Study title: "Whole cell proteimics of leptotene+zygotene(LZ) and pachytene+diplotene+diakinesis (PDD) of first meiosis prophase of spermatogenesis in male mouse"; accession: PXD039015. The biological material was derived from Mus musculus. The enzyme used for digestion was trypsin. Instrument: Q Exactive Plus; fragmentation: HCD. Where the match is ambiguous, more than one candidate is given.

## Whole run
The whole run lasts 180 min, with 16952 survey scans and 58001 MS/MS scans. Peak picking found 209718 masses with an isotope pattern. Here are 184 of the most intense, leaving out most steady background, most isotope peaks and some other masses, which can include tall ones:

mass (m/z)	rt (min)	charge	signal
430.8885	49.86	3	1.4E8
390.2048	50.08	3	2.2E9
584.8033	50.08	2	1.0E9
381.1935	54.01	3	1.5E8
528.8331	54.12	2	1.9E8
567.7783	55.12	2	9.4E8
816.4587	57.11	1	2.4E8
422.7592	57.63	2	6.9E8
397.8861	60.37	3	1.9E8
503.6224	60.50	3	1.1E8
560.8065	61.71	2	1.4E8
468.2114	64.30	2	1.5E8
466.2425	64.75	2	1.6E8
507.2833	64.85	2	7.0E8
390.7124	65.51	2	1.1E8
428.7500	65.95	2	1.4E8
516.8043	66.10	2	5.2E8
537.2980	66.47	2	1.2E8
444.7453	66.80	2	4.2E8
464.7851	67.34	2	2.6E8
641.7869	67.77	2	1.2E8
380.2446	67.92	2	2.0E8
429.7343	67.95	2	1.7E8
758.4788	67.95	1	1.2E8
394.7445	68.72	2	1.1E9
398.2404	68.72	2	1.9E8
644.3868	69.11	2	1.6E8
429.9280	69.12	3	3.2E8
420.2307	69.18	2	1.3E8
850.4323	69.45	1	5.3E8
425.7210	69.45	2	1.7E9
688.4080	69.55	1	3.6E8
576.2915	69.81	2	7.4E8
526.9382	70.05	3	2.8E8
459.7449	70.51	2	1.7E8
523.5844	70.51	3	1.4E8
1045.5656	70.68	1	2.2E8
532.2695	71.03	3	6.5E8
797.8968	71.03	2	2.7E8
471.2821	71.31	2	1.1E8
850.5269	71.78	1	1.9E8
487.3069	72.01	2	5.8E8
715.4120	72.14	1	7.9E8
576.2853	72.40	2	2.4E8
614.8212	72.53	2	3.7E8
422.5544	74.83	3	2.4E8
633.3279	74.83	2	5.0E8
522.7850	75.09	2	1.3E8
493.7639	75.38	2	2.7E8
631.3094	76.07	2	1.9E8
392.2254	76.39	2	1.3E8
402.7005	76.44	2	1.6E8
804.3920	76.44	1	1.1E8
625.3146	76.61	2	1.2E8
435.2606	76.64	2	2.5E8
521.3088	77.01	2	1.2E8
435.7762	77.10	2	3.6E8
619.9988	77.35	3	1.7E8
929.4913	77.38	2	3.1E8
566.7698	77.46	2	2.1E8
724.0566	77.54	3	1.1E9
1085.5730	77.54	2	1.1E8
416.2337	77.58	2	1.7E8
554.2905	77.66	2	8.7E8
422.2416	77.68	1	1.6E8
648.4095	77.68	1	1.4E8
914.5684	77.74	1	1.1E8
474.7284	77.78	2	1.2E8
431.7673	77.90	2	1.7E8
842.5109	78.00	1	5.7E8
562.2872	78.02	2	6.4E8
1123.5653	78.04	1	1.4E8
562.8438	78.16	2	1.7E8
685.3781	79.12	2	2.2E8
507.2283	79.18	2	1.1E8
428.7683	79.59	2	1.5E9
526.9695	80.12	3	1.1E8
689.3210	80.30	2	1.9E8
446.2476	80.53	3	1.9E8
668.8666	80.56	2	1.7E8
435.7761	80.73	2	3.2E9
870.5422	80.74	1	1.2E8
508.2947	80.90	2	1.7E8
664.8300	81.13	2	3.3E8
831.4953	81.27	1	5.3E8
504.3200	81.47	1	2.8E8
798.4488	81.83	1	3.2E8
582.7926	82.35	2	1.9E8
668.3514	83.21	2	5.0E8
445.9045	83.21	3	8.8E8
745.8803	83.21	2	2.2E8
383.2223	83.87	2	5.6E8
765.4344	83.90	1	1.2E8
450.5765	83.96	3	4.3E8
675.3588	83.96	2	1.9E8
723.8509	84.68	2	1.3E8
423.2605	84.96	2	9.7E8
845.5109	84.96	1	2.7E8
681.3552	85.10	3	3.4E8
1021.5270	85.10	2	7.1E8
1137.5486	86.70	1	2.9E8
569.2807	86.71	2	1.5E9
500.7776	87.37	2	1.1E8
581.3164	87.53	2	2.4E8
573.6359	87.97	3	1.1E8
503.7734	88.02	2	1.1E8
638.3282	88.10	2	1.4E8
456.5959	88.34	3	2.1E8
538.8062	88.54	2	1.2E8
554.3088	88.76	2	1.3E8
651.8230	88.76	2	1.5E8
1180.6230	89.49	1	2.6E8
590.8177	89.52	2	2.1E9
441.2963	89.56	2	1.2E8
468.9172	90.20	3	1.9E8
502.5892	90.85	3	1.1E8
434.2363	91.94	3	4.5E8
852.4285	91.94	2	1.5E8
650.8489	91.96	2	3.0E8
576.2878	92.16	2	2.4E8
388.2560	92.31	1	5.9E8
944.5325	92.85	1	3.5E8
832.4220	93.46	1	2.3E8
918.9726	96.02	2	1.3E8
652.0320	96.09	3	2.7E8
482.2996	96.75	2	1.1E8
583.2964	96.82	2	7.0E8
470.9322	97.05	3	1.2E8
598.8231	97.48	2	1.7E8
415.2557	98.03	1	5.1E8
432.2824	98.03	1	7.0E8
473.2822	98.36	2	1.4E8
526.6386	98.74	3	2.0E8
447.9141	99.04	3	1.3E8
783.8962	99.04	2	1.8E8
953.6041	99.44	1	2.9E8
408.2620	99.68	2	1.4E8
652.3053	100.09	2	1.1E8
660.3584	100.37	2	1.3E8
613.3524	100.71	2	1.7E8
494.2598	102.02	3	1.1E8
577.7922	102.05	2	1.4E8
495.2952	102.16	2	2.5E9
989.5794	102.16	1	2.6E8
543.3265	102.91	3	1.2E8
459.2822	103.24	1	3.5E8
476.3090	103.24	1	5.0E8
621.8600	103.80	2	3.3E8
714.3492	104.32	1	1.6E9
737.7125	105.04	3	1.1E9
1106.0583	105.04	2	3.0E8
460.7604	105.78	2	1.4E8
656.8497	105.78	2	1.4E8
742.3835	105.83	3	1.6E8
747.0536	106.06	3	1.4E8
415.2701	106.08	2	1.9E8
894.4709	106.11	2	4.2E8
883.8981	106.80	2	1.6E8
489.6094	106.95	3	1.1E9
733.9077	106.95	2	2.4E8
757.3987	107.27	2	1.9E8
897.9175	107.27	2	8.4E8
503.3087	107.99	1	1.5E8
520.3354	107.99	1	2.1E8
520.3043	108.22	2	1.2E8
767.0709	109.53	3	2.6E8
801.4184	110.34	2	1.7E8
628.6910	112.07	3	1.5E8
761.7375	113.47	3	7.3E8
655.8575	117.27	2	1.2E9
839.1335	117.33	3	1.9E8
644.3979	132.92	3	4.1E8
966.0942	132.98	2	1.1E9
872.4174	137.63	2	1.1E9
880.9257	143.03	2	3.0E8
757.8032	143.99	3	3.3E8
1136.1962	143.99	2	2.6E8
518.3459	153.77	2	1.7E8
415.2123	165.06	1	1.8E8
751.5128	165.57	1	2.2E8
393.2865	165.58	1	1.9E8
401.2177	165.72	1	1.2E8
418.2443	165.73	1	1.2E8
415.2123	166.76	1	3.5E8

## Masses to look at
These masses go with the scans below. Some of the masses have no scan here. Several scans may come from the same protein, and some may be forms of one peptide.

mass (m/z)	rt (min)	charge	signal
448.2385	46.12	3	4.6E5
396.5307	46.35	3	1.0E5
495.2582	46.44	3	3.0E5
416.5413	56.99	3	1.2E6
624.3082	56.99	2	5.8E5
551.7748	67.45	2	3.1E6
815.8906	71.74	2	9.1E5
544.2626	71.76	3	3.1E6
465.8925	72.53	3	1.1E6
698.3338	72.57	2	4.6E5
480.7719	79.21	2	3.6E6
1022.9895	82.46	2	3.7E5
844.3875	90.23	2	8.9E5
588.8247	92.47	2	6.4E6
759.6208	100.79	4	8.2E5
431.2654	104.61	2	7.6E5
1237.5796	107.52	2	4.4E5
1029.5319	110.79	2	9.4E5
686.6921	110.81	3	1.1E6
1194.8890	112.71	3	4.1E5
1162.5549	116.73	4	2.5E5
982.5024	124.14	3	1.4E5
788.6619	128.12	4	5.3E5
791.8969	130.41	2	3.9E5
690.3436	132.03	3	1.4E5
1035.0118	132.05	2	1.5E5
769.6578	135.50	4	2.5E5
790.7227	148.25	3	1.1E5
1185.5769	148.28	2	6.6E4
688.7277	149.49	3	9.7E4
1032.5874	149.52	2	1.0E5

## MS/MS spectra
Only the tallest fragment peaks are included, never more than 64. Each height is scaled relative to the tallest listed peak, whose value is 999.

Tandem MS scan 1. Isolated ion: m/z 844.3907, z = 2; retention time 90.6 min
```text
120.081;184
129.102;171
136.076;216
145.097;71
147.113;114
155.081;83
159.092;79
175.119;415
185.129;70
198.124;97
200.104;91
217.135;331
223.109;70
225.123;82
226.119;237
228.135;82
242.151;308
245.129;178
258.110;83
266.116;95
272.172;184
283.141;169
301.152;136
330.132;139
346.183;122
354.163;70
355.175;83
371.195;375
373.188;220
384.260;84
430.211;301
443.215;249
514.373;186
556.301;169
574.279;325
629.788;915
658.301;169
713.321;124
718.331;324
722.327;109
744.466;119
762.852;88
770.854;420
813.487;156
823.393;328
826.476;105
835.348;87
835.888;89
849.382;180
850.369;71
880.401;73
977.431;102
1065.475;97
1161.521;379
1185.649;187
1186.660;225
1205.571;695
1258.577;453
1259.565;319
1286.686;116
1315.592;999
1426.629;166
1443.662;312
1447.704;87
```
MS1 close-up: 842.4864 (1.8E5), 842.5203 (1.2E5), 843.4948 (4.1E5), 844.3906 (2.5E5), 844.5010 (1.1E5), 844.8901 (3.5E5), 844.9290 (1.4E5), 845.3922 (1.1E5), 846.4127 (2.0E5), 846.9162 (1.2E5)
Putative peptide: FPQGPPSQMGSPMGNR, secure, 99%
Protein: Paraspeckle component 1 (Pspc1, Q8R326)
Peak labels: imm. F = 120.081; internal-GP = 155.081; y1 = 175.119; internal-PQ-CO = 198.124; a2 = 217.135; internal-PQ = 226.119; b2 = 245.129; internal-PQG = 283.141; y3 = 346.183; b3-H2O = 355.175; b3 = 373.188; b4 = 430.211; y5 = 574.279; y12++ = 629.788; y13++ = 658.301; y14-H2O++ = 713.321; y7 = 718.331; y14++ = 722.327; y15++ = 770.854; y8 = 849.382; y9 = 977.431; y11 = 1161.521; y12 = 1258.577; y13 = 1315.592; y14-NH3 = 1426.629; y14 = 1443.662

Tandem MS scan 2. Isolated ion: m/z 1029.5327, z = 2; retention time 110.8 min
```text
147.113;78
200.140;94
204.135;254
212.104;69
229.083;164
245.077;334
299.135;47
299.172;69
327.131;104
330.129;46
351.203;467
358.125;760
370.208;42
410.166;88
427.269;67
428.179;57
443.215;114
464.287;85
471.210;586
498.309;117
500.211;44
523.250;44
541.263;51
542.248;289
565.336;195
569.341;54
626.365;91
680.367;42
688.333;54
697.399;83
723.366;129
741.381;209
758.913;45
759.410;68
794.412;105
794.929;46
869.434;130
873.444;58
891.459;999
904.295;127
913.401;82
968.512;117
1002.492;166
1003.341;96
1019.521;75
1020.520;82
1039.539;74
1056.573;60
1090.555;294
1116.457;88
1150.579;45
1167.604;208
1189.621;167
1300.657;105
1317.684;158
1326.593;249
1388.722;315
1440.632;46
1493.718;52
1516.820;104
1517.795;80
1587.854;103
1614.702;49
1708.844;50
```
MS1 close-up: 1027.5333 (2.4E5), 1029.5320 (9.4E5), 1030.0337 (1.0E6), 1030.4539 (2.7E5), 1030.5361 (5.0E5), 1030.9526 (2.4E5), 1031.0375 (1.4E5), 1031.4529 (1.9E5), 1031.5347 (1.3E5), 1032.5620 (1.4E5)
Putative peptide: [Acetyl]-ADEIAKAQVAQPGGDTIFGK, secure, 99%
Protein: Adenosine 5'-monophosphoramidase HINT1 (Hint1, P70349)
Peak labels: y1 = 147.113; internal-AK = 200.140; y2 = 204.135; internal-PGG = 212.104; b2 = 229.083; internal-DE = 245.077; internal-AQV = 299.172; internal-PGGD = 327.131; a3 = 330.129; y3 = 351.203; b3 = 358.125; internal-AQVA = 370.208; internal-KAQV = 427.269; internal-PGGDT = 428.179; a4 = 443.215; y4 = 464.287; b4 = 471.210; internal-PGGDTI = 541.263; b5 = 542.248; y5 = 565.336; y6 = 680.367; b7-H2O = 723.366; b7 = 741.381; y15++ = 758.913; y15++ isotope = 759.410; y8 = 794.412; b8 = 869.434; y9-H2O = 873.444; y9 = 891.459; b9 = 968.512; y10-NH3 = 1002.492; y10 = 1019.521; p-H2O++ = 1020.520; b10 = 1039.539; y11 = 1090.555; b11-NH3 = 1150.579; b11 = 1167.604; y12 = 1189.621; y13-NH3 = 1300.657; y13 = 1317.684; y14 = 1388.722; b15 = 1493.718; y15 = 1516.820; y16 = 1587.854

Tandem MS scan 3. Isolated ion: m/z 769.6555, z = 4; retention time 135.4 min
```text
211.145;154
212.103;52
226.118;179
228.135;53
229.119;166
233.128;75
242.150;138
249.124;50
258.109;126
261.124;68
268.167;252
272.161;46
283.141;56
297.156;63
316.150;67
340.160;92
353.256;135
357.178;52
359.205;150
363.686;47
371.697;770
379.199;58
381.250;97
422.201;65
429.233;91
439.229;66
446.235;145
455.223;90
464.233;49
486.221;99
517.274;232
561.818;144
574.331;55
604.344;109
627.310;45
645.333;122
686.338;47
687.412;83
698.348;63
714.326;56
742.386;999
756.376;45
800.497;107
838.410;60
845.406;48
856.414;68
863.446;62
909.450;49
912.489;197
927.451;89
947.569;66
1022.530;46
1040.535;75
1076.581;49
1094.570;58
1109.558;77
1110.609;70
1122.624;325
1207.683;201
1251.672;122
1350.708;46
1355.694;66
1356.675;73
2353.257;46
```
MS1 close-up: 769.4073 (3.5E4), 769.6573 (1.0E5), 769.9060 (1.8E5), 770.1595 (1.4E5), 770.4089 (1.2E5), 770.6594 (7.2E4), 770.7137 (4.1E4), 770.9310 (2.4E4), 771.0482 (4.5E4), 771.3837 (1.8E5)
Putative peptide: GPGQVSTAASALSLDLQEVEPLGLPQASPSR, secure, 99%
Protein: Enhancer of mRNA-decapping protein 4 (Edc4, Q3UJB9)
Peak labels: internal-PL = 211.145; b3 = 212.103; internal-PQ = 226.118; internal-QV = 228.135; internal-LD = 229.119; internal-LQ = 242.150; internal-QE = 258.109; internal-PLG = 268.167; internal-SAL = 272.161; internal-PGQ = 283.141; internal-PQA = 297.156; internal-SLD = 316.150; b4 = 340.160; internal-DLQ = 357.178; y3 = 359.205; y7++ = 371.697; internal-PLGL = 381.250; b5-NH3 = 422.201; internal-LSLD = 429.233; b5 = 439.229; y4 = 446.235; internal-DLQE = 486.221; y5 = 517.274; y11++ = 561.818; b7 = 627.310; y6 = 645.333; b8 = 698.348; y7 = 742.386; b10-H2O = 838.410; b10 = 856.414; b11-H2O = 909.450; y9 = 912.489; b11 = 927.451; b12-H2O = 1022.530; b12 = 1040.535; b13-H2O = 1109.558; y21++ = 1110.609; y11 = 1122.624; y12 = 1251.672; b15 = 1355.694
Probable co-eluting peptide: SLMPYFLLTQAVR (2+, m/z 769.93): y5 = 574.331; y6 = 687.412; y7 = 800.497; y8 = 947.569; y10 = 1207.683

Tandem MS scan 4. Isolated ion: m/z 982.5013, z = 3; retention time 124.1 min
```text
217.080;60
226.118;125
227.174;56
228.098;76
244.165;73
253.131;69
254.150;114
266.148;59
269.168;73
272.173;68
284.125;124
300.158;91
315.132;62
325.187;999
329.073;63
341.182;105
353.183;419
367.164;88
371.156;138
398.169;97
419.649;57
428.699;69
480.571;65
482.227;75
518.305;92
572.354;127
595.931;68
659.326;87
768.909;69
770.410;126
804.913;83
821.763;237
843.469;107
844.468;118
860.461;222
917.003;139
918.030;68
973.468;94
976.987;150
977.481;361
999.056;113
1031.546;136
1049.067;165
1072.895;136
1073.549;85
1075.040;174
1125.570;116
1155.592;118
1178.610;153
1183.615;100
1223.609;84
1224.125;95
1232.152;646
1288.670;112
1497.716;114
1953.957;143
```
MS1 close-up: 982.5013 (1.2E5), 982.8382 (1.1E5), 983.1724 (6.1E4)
Putative peptide: ISASSTFTPVPSTGLGMMFSTPIDNTKR isolated at M+2, probable, 90%
Protein: SCY1-like protein 2 (Scyl2, Q8CFE4)
Peak labels: a3 = 244.165; b3-H2O = 254.150; b4-H2O = 341.182; y4 = 518.305; y7 = 843.469; y7 isotope = 844.468; y18++ = 976.987; y18++ isotope = 977.481; y9 = 1031.546; y20++ = 1075.040; y21++ = 1125.570; y10 = 1178.610; y13 = 1497.716

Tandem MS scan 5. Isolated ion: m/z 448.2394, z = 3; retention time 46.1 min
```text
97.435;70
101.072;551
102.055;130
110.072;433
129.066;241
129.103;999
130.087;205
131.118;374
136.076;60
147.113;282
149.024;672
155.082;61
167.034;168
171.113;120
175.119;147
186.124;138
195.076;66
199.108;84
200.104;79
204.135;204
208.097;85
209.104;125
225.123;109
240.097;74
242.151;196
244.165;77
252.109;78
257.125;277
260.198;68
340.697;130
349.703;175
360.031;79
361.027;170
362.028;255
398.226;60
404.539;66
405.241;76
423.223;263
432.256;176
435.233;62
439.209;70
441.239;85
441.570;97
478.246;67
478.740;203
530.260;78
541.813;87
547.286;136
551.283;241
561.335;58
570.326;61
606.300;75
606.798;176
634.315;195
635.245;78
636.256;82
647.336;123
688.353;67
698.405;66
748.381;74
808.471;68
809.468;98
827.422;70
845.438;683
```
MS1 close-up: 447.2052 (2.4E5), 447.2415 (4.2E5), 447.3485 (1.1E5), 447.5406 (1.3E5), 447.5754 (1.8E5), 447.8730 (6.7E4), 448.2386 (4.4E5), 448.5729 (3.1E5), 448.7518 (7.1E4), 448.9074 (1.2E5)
Putative peptide: LQGAQPTGKEEGK, secure, 99%
Protein: MAGE family member B6B1 (Mageb6b2, A2AHM1)
Peak labels: imm. Q = 101.072; imm. E = 102.055; y1-H2O = 129.103; y1-NH3 = 130.087; y1 = 147.113; y2-H2O = 186.124; y2 = 204.135; b2-NH3 = 225.123; b2 = 242.151; internal-QGA = 257.125; y8++ = 423.223; y9-H2O++ = 478.246; y9-NH3++ = 478.740; y11++ = 551.283; y12-H2O++ = 606.300; y12-NH3++ = 606.798; y6 = 647.336; y7 = 748.381; y8-H2O = 827.422; y8 = 845.438

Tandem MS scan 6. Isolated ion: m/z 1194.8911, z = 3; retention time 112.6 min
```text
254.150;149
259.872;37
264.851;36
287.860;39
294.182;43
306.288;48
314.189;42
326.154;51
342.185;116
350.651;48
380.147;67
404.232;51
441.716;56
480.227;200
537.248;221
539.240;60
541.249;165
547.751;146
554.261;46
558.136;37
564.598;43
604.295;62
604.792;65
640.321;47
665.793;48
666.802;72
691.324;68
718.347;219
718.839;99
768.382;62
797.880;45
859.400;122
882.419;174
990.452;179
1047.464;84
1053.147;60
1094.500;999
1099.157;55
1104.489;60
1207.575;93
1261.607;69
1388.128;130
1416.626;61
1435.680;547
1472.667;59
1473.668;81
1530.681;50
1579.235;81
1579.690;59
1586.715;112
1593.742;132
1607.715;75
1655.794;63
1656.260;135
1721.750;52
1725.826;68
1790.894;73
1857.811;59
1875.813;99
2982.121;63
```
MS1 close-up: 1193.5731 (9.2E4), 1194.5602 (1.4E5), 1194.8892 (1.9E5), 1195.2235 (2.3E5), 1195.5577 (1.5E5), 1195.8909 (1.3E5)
Putative peptide: GTIPGPPMGPGPAMGPEGAAN[Deamidated]MGTPMIPDNGAVHNDR, favoured, 75%
Protein: Paraspeckle component 1 (Pspc1, Q8R326), if the peptide is right
Peak labels: b3-H2O = 254.150; internal-PPM = 326.154; internal-PMI = 342.185; y8++ = 441.716; internal-PGPPM = 480.227; internal-PGPPMG = 537.248; y10-NH3++ = 539.240; y4 = 541.249; y10++ = 547.751; internal-PDNGAV = 554.261; y11++ = 604.295; y11++ isotope = 604.792; y5 = 640.321; y13++ = 718.347; y7 = 768.382; y8 = 882.419; y10 = 1094.500; y11 = 1207.575; b14 = 1261.607; y28++ = 1388.128; y29++ = 1416.626; y13 = 1435.680; y31++ = 1530.681; y15 = 1593.742; y33++ = 1607.715; y34++ = 1656.260; b20-H2O = 1725.826

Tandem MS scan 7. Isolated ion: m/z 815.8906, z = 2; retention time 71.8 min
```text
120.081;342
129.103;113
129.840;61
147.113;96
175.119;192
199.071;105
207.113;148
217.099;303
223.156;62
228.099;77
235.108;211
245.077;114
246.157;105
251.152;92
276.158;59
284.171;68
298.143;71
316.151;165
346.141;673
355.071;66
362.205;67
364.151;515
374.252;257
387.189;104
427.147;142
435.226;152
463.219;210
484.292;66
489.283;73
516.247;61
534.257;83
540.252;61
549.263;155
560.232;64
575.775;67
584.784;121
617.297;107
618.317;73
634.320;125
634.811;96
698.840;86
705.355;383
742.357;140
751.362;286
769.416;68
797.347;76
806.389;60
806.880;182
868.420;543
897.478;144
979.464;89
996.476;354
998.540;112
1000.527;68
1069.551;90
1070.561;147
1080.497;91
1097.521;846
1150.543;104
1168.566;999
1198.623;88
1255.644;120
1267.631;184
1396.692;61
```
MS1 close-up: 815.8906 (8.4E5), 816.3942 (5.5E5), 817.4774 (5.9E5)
Putative peptide: FSEVATQYSEDKAR, secure, 99%
Protein: Peptidyl-prolyl cis-trans isomerase NIMA-interacting 4 (Pin4, Q9CWW6)
Peak labels: imm. F = 120.081; y1 = 175.119; a2 = 207.113; b2-H2O = 217.099; b2 = 235.108; internal-ED = 245.077; y2 = 246.157; internal-SEV-H2O = 298.143; internal-SEV = 316.151; b3-H2O = 346.141; b3 = 364.151; y3 = 374.252; internal-SEVA = 387.189; a4 = 435.226; b4 = 463.219; y4 = 489.283; b5-H2O = 516.247; b5 = 534.257; y9++ = 549.263; y10-H2O++ = 575.775; y10++ = 584.784; b6-H2O = 617.297; y5 = 618.317; y11++ = 634.320; y12++ = 698.840; y6 = 705.355; y13++ = 742.357; p-H2O++ = 806.880; y7 = 868.420; y8 = 996.476; y9-NH3 = 1080.497; y9 = 1097.521; y10-H2O = 1150.543; y10 = 1168.566; y11 = 1267.631

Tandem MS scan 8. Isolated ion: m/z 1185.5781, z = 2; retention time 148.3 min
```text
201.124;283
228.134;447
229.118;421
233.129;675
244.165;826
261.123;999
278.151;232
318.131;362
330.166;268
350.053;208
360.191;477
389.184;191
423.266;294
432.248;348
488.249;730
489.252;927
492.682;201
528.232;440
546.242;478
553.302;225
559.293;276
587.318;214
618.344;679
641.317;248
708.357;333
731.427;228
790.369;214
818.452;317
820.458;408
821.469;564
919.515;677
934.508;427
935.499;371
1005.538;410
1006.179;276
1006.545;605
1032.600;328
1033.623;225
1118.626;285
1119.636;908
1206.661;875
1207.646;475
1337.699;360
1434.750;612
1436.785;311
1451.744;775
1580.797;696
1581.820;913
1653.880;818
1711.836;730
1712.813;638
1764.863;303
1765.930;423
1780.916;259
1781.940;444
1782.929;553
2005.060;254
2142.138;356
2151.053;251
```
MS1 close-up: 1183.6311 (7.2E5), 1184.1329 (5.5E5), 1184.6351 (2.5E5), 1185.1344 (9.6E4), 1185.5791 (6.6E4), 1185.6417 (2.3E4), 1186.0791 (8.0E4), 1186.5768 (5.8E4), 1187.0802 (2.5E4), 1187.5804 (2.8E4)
Putative peptide: DLTDTLMENMSSLTSLSVSTPK, secure, 99%
Protein: SCY1-like protein 2 (Scyl2, Q8CFE4)
Peak labels: a2 = 201.124; b2 = 229.118; y2 = 244.165; internal-TDT = 318.131; b3 = 330.166; y4 = 432.248; b5-H2O = 528.232; b5 = 546.242; y6 = 618.344; b6-H2O = 641.317; y7 = 731.427; b7 = 790.369; y8 = 818.452; y9 = 919.515; y10 = 1032.600; y11 = 1119.636; y12 = 1206.661; y13 = 1337.699; y14 = 1451.744; y15 = 1580.797; y16 = 1711.836

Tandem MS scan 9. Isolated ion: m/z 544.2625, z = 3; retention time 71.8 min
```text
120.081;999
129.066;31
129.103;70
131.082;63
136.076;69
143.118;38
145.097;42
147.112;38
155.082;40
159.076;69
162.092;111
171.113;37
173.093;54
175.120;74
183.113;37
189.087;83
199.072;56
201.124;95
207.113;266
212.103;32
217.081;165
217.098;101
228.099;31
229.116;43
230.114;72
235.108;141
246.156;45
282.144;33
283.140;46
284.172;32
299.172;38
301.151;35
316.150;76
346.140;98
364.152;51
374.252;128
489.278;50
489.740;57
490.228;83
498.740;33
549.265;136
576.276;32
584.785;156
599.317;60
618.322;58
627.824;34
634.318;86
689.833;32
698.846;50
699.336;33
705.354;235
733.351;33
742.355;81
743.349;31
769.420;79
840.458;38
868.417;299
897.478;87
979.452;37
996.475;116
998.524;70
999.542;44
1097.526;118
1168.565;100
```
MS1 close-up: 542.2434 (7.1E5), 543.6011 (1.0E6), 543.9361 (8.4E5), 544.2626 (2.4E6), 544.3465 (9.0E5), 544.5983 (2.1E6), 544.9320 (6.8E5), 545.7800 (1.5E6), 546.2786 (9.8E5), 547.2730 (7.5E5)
Same neutral mass as scan 7, in a different charge state and at about the same time. Recurring here: scan 7's y8, y9, y9++, y10, y10++, y11++, y12++ and y13++.
Putative peptide: FSEVATQYSEDKAR, secure, 99%
Protein: Peptidyl-prolyl cis-trans isomerase NIMA-interacting 4 (Pin4, Q9CWW6)
Peak labels: imm. F = 120.081; imm. Y = 136.076; internal-VA-CO = 143.118; internal-AT-CO = 145.097; internal-AT-H2O = 155.082; internal-VA = 171.113; internal-AT = 173.093; y1 = 175.120; internal-SE-CO = 189.087; internal-SE-H2O = 199.072; internal-EV-CO = 201.124; a2 = 207.113; internal-TQ-H2O = 212.103; internal-SE = 217.081; b2-H2O = 217.098; internal-EV = 229.116; internal-TQ = 230.114; b2 = 235.108; y2 = 246.156; y5-NH3++ = 301.151; internal-SEV = 316.150; b3-H2O = 346.140; b3 = 364.152; y3 = 374.252; y4 = 489.278; y8-H2O++ = 489.740; y8-NH3++ = 490.228; y8++ = 498.740; y9++ = 549.265; y10-NH3++ = 576.276; y10++ = 584.785; y5 = 618.322; y11++ = 634.318; y12-H2O++ = 689.833; y12++ = 698.846; y6 = 705.354; y13-H2O++ = 733.351; y13++ = 742.355; y7 = 868.417; y8-NH3 = 979.452; y8 = 996.475; y9 = 1097.526; y10 = 1168.565

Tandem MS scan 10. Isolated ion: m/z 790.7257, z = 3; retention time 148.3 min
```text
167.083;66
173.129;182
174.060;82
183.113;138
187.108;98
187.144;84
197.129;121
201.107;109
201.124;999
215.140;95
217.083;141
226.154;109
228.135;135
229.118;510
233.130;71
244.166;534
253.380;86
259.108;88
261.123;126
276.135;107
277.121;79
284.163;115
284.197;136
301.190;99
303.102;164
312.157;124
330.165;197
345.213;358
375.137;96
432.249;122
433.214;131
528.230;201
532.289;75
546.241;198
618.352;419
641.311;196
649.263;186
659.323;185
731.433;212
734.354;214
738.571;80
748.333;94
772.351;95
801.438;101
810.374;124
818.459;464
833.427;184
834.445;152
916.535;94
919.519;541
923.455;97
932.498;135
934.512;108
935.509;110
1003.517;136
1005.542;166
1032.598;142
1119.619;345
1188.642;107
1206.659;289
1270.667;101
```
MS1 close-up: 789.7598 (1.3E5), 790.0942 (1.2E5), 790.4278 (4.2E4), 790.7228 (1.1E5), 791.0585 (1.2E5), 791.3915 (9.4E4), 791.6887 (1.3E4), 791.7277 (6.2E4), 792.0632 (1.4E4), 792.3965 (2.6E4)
The same neutral mass as scan 8, in a different charge state and at about the same time. Recurring here: scan 8's y4, y6, y7, y8, y9, y10, y11 and y12.
Putative peptide: DLTDTLMENMSSLTSLSVSTPK, secure, 99%
Protein: SCY1-like protein 2 (Scyl2, Q8CFE4)
Peak labels: internal-SV = 187.108; internal-LT-CO = 187.144; internal-LT-H2O = 197.129; a2 = 201.124; internal-LT = 215.140; internal-TD = 217.083; y2-H2O = 226.154; b2 = 229.118; y2 = 244.166; b3-H2O = 312.157; b3 = 330.165; y3 = 345.213; y4 = 432.249; b5-H2O = 528.230; b5 = 546.241; y6 = 618.352; b6-H2O = 641.311; b6 = 659.323; y7 = 731.433; b7-H2O = 772.351; y8-NH3 = 801.438; y8 = 818.459; y9 = 919.519; y10 = 1032.598; y11 = 1119.619; y12-H2O = 1188.642; y12 = 1206.659

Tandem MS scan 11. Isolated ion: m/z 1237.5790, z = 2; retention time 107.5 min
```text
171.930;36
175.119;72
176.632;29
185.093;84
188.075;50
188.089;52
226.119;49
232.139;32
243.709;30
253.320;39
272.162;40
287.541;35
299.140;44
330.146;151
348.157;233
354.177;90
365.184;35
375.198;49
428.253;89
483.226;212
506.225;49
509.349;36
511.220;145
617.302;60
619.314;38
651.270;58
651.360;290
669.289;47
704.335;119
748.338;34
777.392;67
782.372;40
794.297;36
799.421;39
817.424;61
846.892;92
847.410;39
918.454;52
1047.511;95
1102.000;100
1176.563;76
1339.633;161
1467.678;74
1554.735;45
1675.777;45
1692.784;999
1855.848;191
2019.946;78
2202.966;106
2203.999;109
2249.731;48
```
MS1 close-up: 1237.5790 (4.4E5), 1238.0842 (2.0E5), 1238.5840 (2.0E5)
Putative peptide: SAIPSYYPQQYEETLSNQAER, secure, 99%
Protein: MAGE family member B6B1 (Mageb6b2, A2AHM1)
Peak labels: y1 = 175.119; internal-PS = 185.093; internal-PQ = 226.119; b3 = 272.162; internal-PSY-H2O = 330.146; internal-PSY = 348.157; internal-PQQ = 354.177; y3 = 375.198; internal-PSYY = 511.220; y5 = 617.302; b6 = 619.314; y6 = 704.335; b7 = 782.372; y7-H2O = 799.421; y7 = 817.424; y14++ = 846.892; y8 = 918.454; y9 = 1047.511; y18++ = 1102.000; y10 = 1176.563; y11 = 1339.633; y12 = 1467.678; y14-NH3 = 1675.777; y14 = 1692.784; y15 = 1855.848; y18 = 2202.966

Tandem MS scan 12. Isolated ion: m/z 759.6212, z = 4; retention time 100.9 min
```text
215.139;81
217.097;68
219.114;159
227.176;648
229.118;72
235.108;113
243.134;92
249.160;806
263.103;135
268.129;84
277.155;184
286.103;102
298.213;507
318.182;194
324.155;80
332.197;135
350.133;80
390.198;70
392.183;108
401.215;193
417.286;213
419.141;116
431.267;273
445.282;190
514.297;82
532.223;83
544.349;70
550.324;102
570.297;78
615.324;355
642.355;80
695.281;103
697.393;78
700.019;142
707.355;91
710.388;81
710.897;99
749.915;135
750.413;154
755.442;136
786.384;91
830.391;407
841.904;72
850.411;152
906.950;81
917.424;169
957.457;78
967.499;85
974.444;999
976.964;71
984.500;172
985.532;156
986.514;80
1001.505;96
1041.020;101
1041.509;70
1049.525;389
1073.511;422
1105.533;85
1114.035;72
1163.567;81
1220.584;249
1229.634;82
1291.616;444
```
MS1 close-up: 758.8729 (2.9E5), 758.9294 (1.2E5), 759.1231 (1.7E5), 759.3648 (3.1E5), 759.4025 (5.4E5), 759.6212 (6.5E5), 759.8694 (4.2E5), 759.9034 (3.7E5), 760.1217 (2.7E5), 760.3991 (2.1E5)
Putative peptide: no confident match

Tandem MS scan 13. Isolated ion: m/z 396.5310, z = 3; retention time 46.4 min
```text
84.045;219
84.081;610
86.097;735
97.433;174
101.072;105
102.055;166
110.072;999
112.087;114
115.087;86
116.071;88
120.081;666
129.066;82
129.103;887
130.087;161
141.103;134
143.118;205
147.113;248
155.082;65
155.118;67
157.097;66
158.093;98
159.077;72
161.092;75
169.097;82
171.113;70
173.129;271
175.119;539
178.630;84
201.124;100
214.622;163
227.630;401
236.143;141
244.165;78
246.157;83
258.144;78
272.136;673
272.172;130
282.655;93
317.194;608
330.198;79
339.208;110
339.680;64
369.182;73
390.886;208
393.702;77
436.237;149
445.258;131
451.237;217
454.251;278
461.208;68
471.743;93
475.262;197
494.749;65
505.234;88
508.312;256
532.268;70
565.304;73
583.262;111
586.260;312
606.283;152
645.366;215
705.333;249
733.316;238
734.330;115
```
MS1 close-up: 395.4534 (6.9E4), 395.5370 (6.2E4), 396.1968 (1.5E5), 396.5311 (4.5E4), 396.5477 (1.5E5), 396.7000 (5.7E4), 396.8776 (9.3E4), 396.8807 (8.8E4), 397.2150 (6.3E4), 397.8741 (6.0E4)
Putative peptide: RDEAGGFHAAR isolated at M+1, secure, 99%
Protein: MAGE family member B6B1 (Mageb6b2, A2AHM1)
Peak labels: imm. E-H2O = 84.045; imm. E = 102.055; imm. H = 110.072; imm. R-NH3 = 112.087; imm. F = 120.081; y1-NH3 = 158.093; y1 = 175.119; y4++ = 227.630; y2 = 246.157; b2 = 272.136; y3 = 317.194; y8++ = 393.702; y4 = 454.251; b6 = 586.260

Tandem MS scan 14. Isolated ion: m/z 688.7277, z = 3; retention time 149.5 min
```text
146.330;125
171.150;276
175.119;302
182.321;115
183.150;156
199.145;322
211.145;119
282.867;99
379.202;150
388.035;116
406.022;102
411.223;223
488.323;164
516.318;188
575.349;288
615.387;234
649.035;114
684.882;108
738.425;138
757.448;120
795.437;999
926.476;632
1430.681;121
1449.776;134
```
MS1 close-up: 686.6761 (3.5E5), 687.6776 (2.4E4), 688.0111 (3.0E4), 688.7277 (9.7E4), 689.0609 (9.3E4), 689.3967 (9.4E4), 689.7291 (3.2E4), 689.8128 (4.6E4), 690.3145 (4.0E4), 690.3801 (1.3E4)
Putative peptide: VVLGFVPLAEIMGYSTVLR, secure, 99%
Protein: Ribosome-releasing factor 2, mitochondrial (Gfm2, Q8R2Q4)
Peak labels: a2 = 171.150; y1 = 175.119; internal-PL-CO = 183.150; b2 = 199.145; internal-PL = 211.145; internal-PLAE = 411.223; y4 = 488.323; b5 = 516.318; y5 = 575.349; b6 = 615.387; y7 = 795.437; y8 = 926.476; y13 = 1449.776

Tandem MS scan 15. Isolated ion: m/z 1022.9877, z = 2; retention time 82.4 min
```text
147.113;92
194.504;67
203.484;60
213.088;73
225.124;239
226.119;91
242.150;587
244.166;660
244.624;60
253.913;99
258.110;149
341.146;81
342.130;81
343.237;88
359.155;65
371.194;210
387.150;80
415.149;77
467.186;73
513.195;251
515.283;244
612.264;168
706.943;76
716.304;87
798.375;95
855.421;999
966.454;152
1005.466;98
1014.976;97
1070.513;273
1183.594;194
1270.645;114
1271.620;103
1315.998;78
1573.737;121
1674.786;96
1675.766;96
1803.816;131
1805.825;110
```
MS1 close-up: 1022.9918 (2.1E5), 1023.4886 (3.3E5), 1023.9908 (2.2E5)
Putative peptide: LQETSDTSLSQPQN[Deamidated]GDVPK, probable, 95%
Protein: ATP-dependent RNA helicase DDX18 (Ddx18, Q8K363)
Peak labels: y1 = 147.113; b2-NH3 = 225.124; internal-QP = 226.119; b2 = 242.150; y2 = 244.166; internal-QE = 258.110; internal-PQN[Deamidated] = 341.146; y3 = 343.237; internal-QET = 359.155; b3 = 371.194; internal-N[Deamidated]GDV = 387.150; internal-PQN[Deamidated]GD = 513.195; y5 = 515.283; internal-PQN[Deamidated]GDV = 612.264; y8 = 855.421; y18++ = 966.454; y10 = 1070.513; y11 = 1183.594; y15 = 1573.737; y16 = 1674.786; y17 = 1803.816

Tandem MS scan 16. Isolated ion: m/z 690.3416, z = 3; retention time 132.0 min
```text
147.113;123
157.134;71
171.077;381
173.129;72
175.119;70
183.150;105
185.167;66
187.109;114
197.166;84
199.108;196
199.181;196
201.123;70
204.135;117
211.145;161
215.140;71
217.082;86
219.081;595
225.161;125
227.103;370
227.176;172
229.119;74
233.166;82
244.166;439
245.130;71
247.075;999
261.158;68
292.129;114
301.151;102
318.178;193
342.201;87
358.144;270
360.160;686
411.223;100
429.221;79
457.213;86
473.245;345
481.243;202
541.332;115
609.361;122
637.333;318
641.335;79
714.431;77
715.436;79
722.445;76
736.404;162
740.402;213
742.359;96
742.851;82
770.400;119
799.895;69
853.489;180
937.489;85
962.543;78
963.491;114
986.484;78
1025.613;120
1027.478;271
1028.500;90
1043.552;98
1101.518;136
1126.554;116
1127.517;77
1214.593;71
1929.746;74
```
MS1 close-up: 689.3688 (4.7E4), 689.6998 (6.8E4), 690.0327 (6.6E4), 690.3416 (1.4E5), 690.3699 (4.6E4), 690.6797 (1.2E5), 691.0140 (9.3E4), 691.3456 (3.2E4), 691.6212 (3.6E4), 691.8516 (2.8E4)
Putative peptide: DMIILPEMVGSM[Oxidation]VGVYNGK, probable, 90%
Protein: Small ribosomal subunit protein uS19 (Rps15, P62843)
Peak labels: y1 = 147.113; internal-LP-CO = 183.150; y2-NH3 = 187.109; internal-PE-CO = 199.108; internal-II-CO = 199.181; y2 = 204.135; internal-LP = 211.145; a2 = 219.081; internal-PE = 227.103; internal-II = 227.176; b2 = 247.075; y3-NH3 = 301.151; y3 = 318.178; internal-PEM = 358.144; b3 = 360.160; internal-PEMV = 457.213; b4 = 473.245; y4 = 481.243; y6 = 637.333; y7 = 736.404; y14++ = 742.359; y10-CH4SO = 963.491; y11 = 1126.554
Probable co-eluting peptide: MPAEIVVLLDSEDNPSLPK (3+, m/z 689.70): y2 = 244.166; y5 = 541.332; b6 = 641.335; b7 = 740.402; b8 = 853.489; y9 = 986.484; y11 = 1214.593

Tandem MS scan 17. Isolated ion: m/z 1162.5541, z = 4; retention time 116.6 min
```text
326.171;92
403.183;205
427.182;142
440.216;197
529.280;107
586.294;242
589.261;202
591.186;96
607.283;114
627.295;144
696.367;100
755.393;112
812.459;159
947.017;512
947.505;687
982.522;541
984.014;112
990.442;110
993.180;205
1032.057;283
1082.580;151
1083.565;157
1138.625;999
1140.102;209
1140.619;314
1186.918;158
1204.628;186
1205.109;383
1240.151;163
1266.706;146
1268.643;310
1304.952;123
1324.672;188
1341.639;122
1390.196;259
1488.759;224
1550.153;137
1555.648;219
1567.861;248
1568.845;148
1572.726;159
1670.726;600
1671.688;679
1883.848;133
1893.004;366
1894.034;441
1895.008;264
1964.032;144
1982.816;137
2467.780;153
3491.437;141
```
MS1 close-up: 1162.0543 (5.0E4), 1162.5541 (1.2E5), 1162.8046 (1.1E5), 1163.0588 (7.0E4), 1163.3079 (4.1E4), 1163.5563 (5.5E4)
Putative peptide: none found

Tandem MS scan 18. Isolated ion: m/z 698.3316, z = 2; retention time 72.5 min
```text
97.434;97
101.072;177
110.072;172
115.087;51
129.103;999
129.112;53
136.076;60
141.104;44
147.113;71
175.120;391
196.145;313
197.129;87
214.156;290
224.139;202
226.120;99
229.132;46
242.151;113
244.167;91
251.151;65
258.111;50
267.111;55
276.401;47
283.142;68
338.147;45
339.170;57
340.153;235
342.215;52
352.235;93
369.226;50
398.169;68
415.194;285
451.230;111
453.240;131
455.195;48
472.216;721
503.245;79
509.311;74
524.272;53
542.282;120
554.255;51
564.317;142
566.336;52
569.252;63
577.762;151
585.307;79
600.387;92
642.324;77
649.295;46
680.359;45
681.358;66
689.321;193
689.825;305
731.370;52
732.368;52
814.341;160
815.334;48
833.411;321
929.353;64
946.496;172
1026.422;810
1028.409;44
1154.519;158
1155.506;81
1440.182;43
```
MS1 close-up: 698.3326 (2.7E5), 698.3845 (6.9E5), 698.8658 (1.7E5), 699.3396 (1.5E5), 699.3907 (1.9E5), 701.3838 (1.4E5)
Putative peptide: QIKPDMESYER, probable, 90%
Protein: Pre-mRNA-splicing factor SYF2 (Syf2, Q9D198)
Peak labels: a1 = 101.072; imm. R = 129.112; imm. Y = 136.076; y1 = 175.120; a2 = 214.156; b2-H2O = 224.139; b2 = 242.151; b3-H2O = 352.235; y4 = 554.255; b5-H2O = 564.317; y9-NH3++ = 569.252; y9++ = 577.762; p-H2O++ = 689.321; p-NH3++ = 689.825; y6 = 814.341; y8 = 1026.422; y9 = 1154.519

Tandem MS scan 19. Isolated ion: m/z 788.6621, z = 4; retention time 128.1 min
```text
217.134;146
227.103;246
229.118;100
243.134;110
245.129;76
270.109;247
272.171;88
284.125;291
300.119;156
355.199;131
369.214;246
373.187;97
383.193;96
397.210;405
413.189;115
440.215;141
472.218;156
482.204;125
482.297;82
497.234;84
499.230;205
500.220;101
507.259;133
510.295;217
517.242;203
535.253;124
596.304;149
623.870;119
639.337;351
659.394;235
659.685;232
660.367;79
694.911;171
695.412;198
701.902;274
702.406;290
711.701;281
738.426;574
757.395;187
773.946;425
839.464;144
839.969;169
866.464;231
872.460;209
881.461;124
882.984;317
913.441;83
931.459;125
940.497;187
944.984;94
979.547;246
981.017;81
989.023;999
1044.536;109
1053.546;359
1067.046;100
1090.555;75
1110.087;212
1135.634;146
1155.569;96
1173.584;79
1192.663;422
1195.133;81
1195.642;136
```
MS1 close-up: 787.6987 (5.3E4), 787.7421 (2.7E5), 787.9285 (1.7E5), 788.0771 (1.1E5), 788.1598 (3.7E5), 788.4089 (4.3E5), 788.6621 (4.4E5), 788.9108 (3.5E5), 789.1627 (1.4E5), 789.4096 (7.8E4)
Putative peptide: GFGSSVPEGLIEPN[Deamidated]SMASAASALHLLSPRPR isolated at M+2, probable, 90%
Protein: Enhancer of mRNA-decapping protein 4 (Edc4, Q3UJB9)
Peak labels: internal-PE = 227.103; internal-IE = 243.134; y2 = 272.171; internal-PEG = 284.125; internal-PN[Deamidated]S = 300.119; internal-VPEG = 383.193; internal-PEGL = 397.210; a6 = 507.259; internal-PEGLI = 510.295; b6-H2O = 517.242; b6 = 535.253; y11++ = 623.870; internal-PEGLIE = 639.337; y12++ = 659.394; y19+++ = 659.685; y13++ = 694.911; y13++ isotope = 695.412; y14++ = 738.426; y15++ = 773.946; y16++ = 839.464; y16++ isotope = 839.969; y25+++ = 872.460; y17++ = 882.984; b10-H2O = 913.441; b10 = 931.459; y18++ = 940.497; y19++ = 989.023; b11 = 1044.536; y20++ = 1053.546; y21++ = 1110.087; b12-H2O = 1155.569; b12 = 1173.584; y23++ = 1195.133; y23++ isotope = 1195.642

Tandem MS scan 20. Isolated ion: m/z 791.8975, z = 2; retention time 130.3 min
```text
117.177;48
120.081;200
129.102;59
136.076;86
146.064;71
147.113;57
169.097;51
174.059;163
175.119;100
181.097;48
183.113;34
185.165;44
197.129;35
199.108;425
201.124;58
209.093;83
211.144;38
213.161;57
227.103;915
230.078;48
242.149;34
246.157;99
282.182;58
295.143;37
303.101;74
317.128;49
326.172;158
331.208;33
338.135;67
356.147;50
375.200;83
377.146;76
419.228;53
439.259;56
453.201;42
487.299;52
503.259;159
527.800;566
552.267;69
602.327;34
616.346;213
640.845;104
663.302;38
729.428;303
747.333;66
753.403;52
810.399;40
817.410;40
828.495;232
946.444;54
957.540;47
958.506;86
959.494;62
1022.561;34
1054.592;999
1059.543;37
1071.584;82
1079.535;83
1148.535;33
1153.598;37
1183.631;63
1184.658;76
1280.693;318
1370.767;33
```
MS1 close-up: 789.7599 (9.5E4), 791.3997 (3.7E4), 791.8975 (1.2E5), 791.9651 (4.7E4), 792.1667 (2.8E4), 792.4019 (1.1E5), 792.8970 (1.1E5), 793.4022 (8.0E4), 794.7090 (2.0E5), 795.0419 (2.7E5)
Putative peptide: not identified

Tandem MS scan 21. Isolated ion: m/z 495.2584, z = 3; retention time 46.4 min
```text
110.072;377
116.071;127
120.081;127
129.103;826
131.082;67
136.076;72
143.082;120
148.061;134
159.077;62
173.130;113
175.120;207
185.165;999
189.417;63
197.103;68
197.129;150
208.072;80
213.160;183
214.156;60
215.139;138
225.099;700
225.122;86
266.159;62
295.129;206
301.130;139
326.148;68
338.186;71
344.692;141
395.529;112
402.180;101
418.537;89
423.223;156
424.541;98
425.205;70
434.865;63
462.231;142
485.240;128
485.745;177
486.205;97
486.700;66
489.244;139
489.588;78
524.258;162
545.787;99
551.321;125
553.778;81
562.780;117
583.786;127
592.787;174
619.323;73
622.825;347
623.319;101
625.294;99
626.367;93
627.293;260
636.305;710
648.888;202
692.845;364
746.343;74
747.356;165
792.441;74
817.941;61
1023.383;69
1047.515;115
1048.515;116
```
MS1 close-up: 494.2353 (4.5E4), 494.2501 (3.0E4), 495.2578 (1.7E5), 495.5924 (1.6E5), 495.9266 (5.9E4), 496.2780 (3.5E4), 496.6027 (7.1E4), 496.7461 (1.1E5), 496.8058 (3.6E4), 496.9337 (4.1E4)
Putative peptide: VLSHTEEHKKFE, secure, 99%
Protein: Very-long-chain (3R)-3-hydroxyacyl-CoA dehydratase 2 (Hacd2, Q9D3B1)
Peak labels: imm. H = 110.072; imm. F = 120.081; y1 = 148.061; a2 = 185.165; internal-SH-CO = 197.103; b2 = 213.160; internal-SH = 225.099; internal-HK = 266.159; y2 = 295.129; internal-SHT = 326.148; y5++ = 344.692; y9+++ = 395.529; y3 = 423.223; y10+++ = 424.541; y11+++ = 462.231; p-NH3+++ = 489.588; y8++ = 524.258; y4 = 551.321; y9-H2O++ = 583.786; y9++ = 592.787; y10-H2O++ = 627.293; y10++ = 636.305; y11++ = 692.845; y8 = 1047.515; y8 isotope = 1048.515

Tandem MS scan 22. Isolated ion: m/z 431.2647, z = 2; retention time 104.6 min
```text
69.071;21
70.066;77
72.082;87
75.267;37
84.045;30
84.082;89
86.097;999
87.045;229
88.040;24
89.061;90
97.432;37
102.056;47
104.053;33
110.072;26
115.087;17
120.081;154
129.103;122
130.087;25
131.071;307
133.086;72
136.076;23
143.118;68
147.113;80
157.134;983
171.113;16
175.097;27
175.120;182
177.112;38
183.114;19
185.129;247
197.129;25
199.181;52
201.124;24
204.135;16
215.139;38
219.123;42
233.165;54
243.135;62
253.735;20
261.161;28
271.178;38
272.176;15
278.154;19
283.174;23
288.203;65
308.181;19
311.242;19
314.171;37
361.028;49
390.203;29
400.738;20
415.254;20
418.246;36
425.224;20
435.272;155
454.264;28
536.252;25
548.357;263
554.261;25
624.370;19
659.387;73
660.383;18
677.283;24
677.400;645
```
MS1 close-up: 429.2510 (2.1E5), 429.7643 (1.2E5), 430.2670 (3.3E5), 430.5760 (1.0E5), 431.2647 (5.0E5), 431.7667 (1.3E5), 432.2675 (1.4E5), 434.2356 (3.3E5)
Putative peptide: AIELFIR, secure, 99%
Protein: Conserved oligomeric Golgi complex subunit 5 (Cog5, Q8C0L8)
Peak labels: imm. E-H2O = 84.045; imm. L/I = 86.097; imm. E = 102.056; imm. F = 120.081; a2 = 157.134; y1 = 175.120; b2 = 185.129; internal-IE-CO = 215.139; internal-LF-CO = 233.165; internal-IE = 243.135; internal-LF = 261.161; y2-NH3 = 271.178; y2 = 288.203; b3 = 314.171; internal-ELF = 390.203; y3-NH3 = 418.246; y3 = 435.272; y4 = 548.357; y5-H2O = 659.387; y5 = 677.400

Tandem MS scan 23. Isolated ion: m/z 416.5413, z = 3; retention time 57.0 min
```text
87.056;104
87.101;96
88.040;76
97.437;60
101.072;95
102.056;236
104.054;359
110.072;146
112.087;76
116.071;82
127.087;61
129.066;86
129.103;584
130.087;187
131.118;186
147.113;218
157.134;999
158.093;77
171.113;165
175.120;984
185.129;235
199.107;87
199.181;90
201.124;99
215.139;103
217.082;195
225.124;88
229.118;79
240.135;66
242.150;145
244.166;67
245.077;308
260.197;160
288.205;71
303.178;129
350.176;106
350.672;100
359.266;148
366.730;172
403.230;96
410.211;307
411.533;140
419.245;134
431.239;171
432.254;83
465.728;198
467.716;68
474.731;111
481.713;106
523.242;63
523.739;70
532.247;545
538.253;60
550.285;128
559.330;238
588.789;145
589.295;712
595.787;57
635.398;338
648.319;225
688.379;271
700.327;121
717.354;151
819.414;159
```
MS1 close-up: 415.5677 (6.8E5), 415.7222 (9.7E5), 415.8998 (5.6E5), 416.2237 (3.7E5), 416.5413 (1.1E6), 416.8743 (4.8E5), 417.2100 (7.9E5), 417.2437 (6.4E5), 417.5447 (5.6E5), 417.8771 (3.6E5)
Putative peptide: ALDEMEKQQR, secure, 99%
Protein: Paraspeckle component 1 (Pspc1, Q8R326)
Peak labels: imm. D = 88.040; imm. Q = 101.072; imm. E = 102.056; imm. M = 104.054; imm. R-NH3 = 112.087; a2 = 157.134; y1-NH3 = 158.093; y1 = 175.120; b2 = 185.129; internal-LD-CO = 201.124; internal-DE-CO = 217.082; internal-LD = 229.118; internal-DE = 245.077; y2 = 303.178; y6++ = 410.211; y3 = 431.239; y7-H2O++ = 465.728; y7++ = 474.731; y8-H2O++ = 523.242; y8-NH3++ = 523.739; y8++ = 532.247; y4 = 559.330; y9++ = 588.789; y5 = 688.379; y6 = 819.414

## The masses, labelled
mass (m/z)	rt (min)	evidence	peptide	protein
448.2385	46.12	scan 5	LQGAQPTGKEEGK	Mageb6b2
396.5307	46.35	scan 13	RDEAGGFHAAR isolated at M+1	Mageb6b2
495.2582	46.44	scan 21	VLSHTEEHKKFE	Hacd2
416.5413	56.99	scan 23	ALDEMEKQQR	Pspc1
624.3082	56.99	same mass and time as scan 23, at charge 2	ALDEMEKQQR	Pspc1
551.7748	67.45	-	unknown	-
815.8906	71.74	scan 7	FSEVATQYSEDKAR	Pin4
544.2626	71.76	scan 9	FSEVATQYSEDKAR	Pin4
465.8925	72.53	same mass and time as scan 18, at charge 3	QIKPDMESYER	Syf2
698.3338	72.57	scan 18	QIKPDMESYER	Syf2
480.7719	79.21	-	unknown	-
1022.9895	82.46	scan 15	LQETSDTSLSQPQN[Deamidated]GDVPK	Ddx18
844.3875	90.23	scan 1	FPQGPPSQMGSPMGNR	Pspc1
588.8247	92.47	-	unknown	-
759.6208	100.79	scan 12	unknown	-
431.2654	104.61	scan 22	AIELFIR	Cog5
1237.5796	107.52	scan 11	SAIPSYYPQQYEETLSNQAER	Mageb6b2
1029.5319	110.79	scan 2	[Acetyl]-ADEIAKAQVAQPGGDTIFGK	Hint1
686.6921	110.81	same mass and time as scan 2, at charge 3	[Acetyl]-ADEIAKAQVAQPGGDTIFGK	Hint1
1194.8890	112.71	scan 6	GTIPGPPMGPGPAMGPEGAAN[Deamidated]MGTPMIPDNGAVHNDR (uncertain)	Pspc1, if the peptide is right
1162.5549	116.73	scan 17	unknown	-
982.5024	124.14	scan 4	ISASSTFTPVPSTGLGMMFSTPIDNTKR isolated at M+2	Scyl2
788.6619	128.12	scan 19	GFGSSVPEGLIEPN[Deamidated]SMASAASALHLLSPRPR isolated at M+2	Edc4
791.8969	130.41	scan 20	unknown	-
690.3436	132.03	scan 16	DMIILPEMVGSM[Oxidation]VGVYNGK	Rps15
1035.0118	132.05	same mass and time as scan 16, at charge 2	DMIILPEMVGSM[Oxidation]VGVYNGK	Rps15
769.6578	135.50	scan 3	GPGQVSTAASALSLDLQEVEPLGLPQASPSR	Edc4
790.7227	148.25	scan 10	DLTDTLMENMSSLTSLSVSTPK	Scyl2
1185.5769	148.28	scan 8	DLTDTLMENMSSLTSLSVSTPK	Scyl2
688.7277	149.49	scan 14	VVLGFVPLAEIMGYSTVLR	Gfm2
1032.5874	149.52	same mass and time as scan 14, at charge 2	VVLGFVPLAEIMGYSTVLR	Gfm2

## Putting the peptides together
- Scans 1 and 23: 2 peptides of Paraspeckle component 1 (Pspc1, Q8R326). These scans cover residues 280-289 and 467-482 of its 523 residues. Scan 6 may belong here too.
- Scans 3 and 19: 2 peptides of Enhancer of mRNA-decapping protein 4 (Edc4, Q3UJB9). These scans cover residues 700-730 and 759-789 of its 1406 residues.
- Scans 4, 8 and 10: 2 peptides of SCY1-like protein 2 (Scyl2, Q8CFE4). These scans cover residues 718-767 of its 930 residues.
- Scans 5, 11 and 13: 3 peptides of MAGE family member B6B1 (Mageb6b2, A2AHM1). These scans cover residues 25-37, 297-317 and 321-331 of its 344 residues.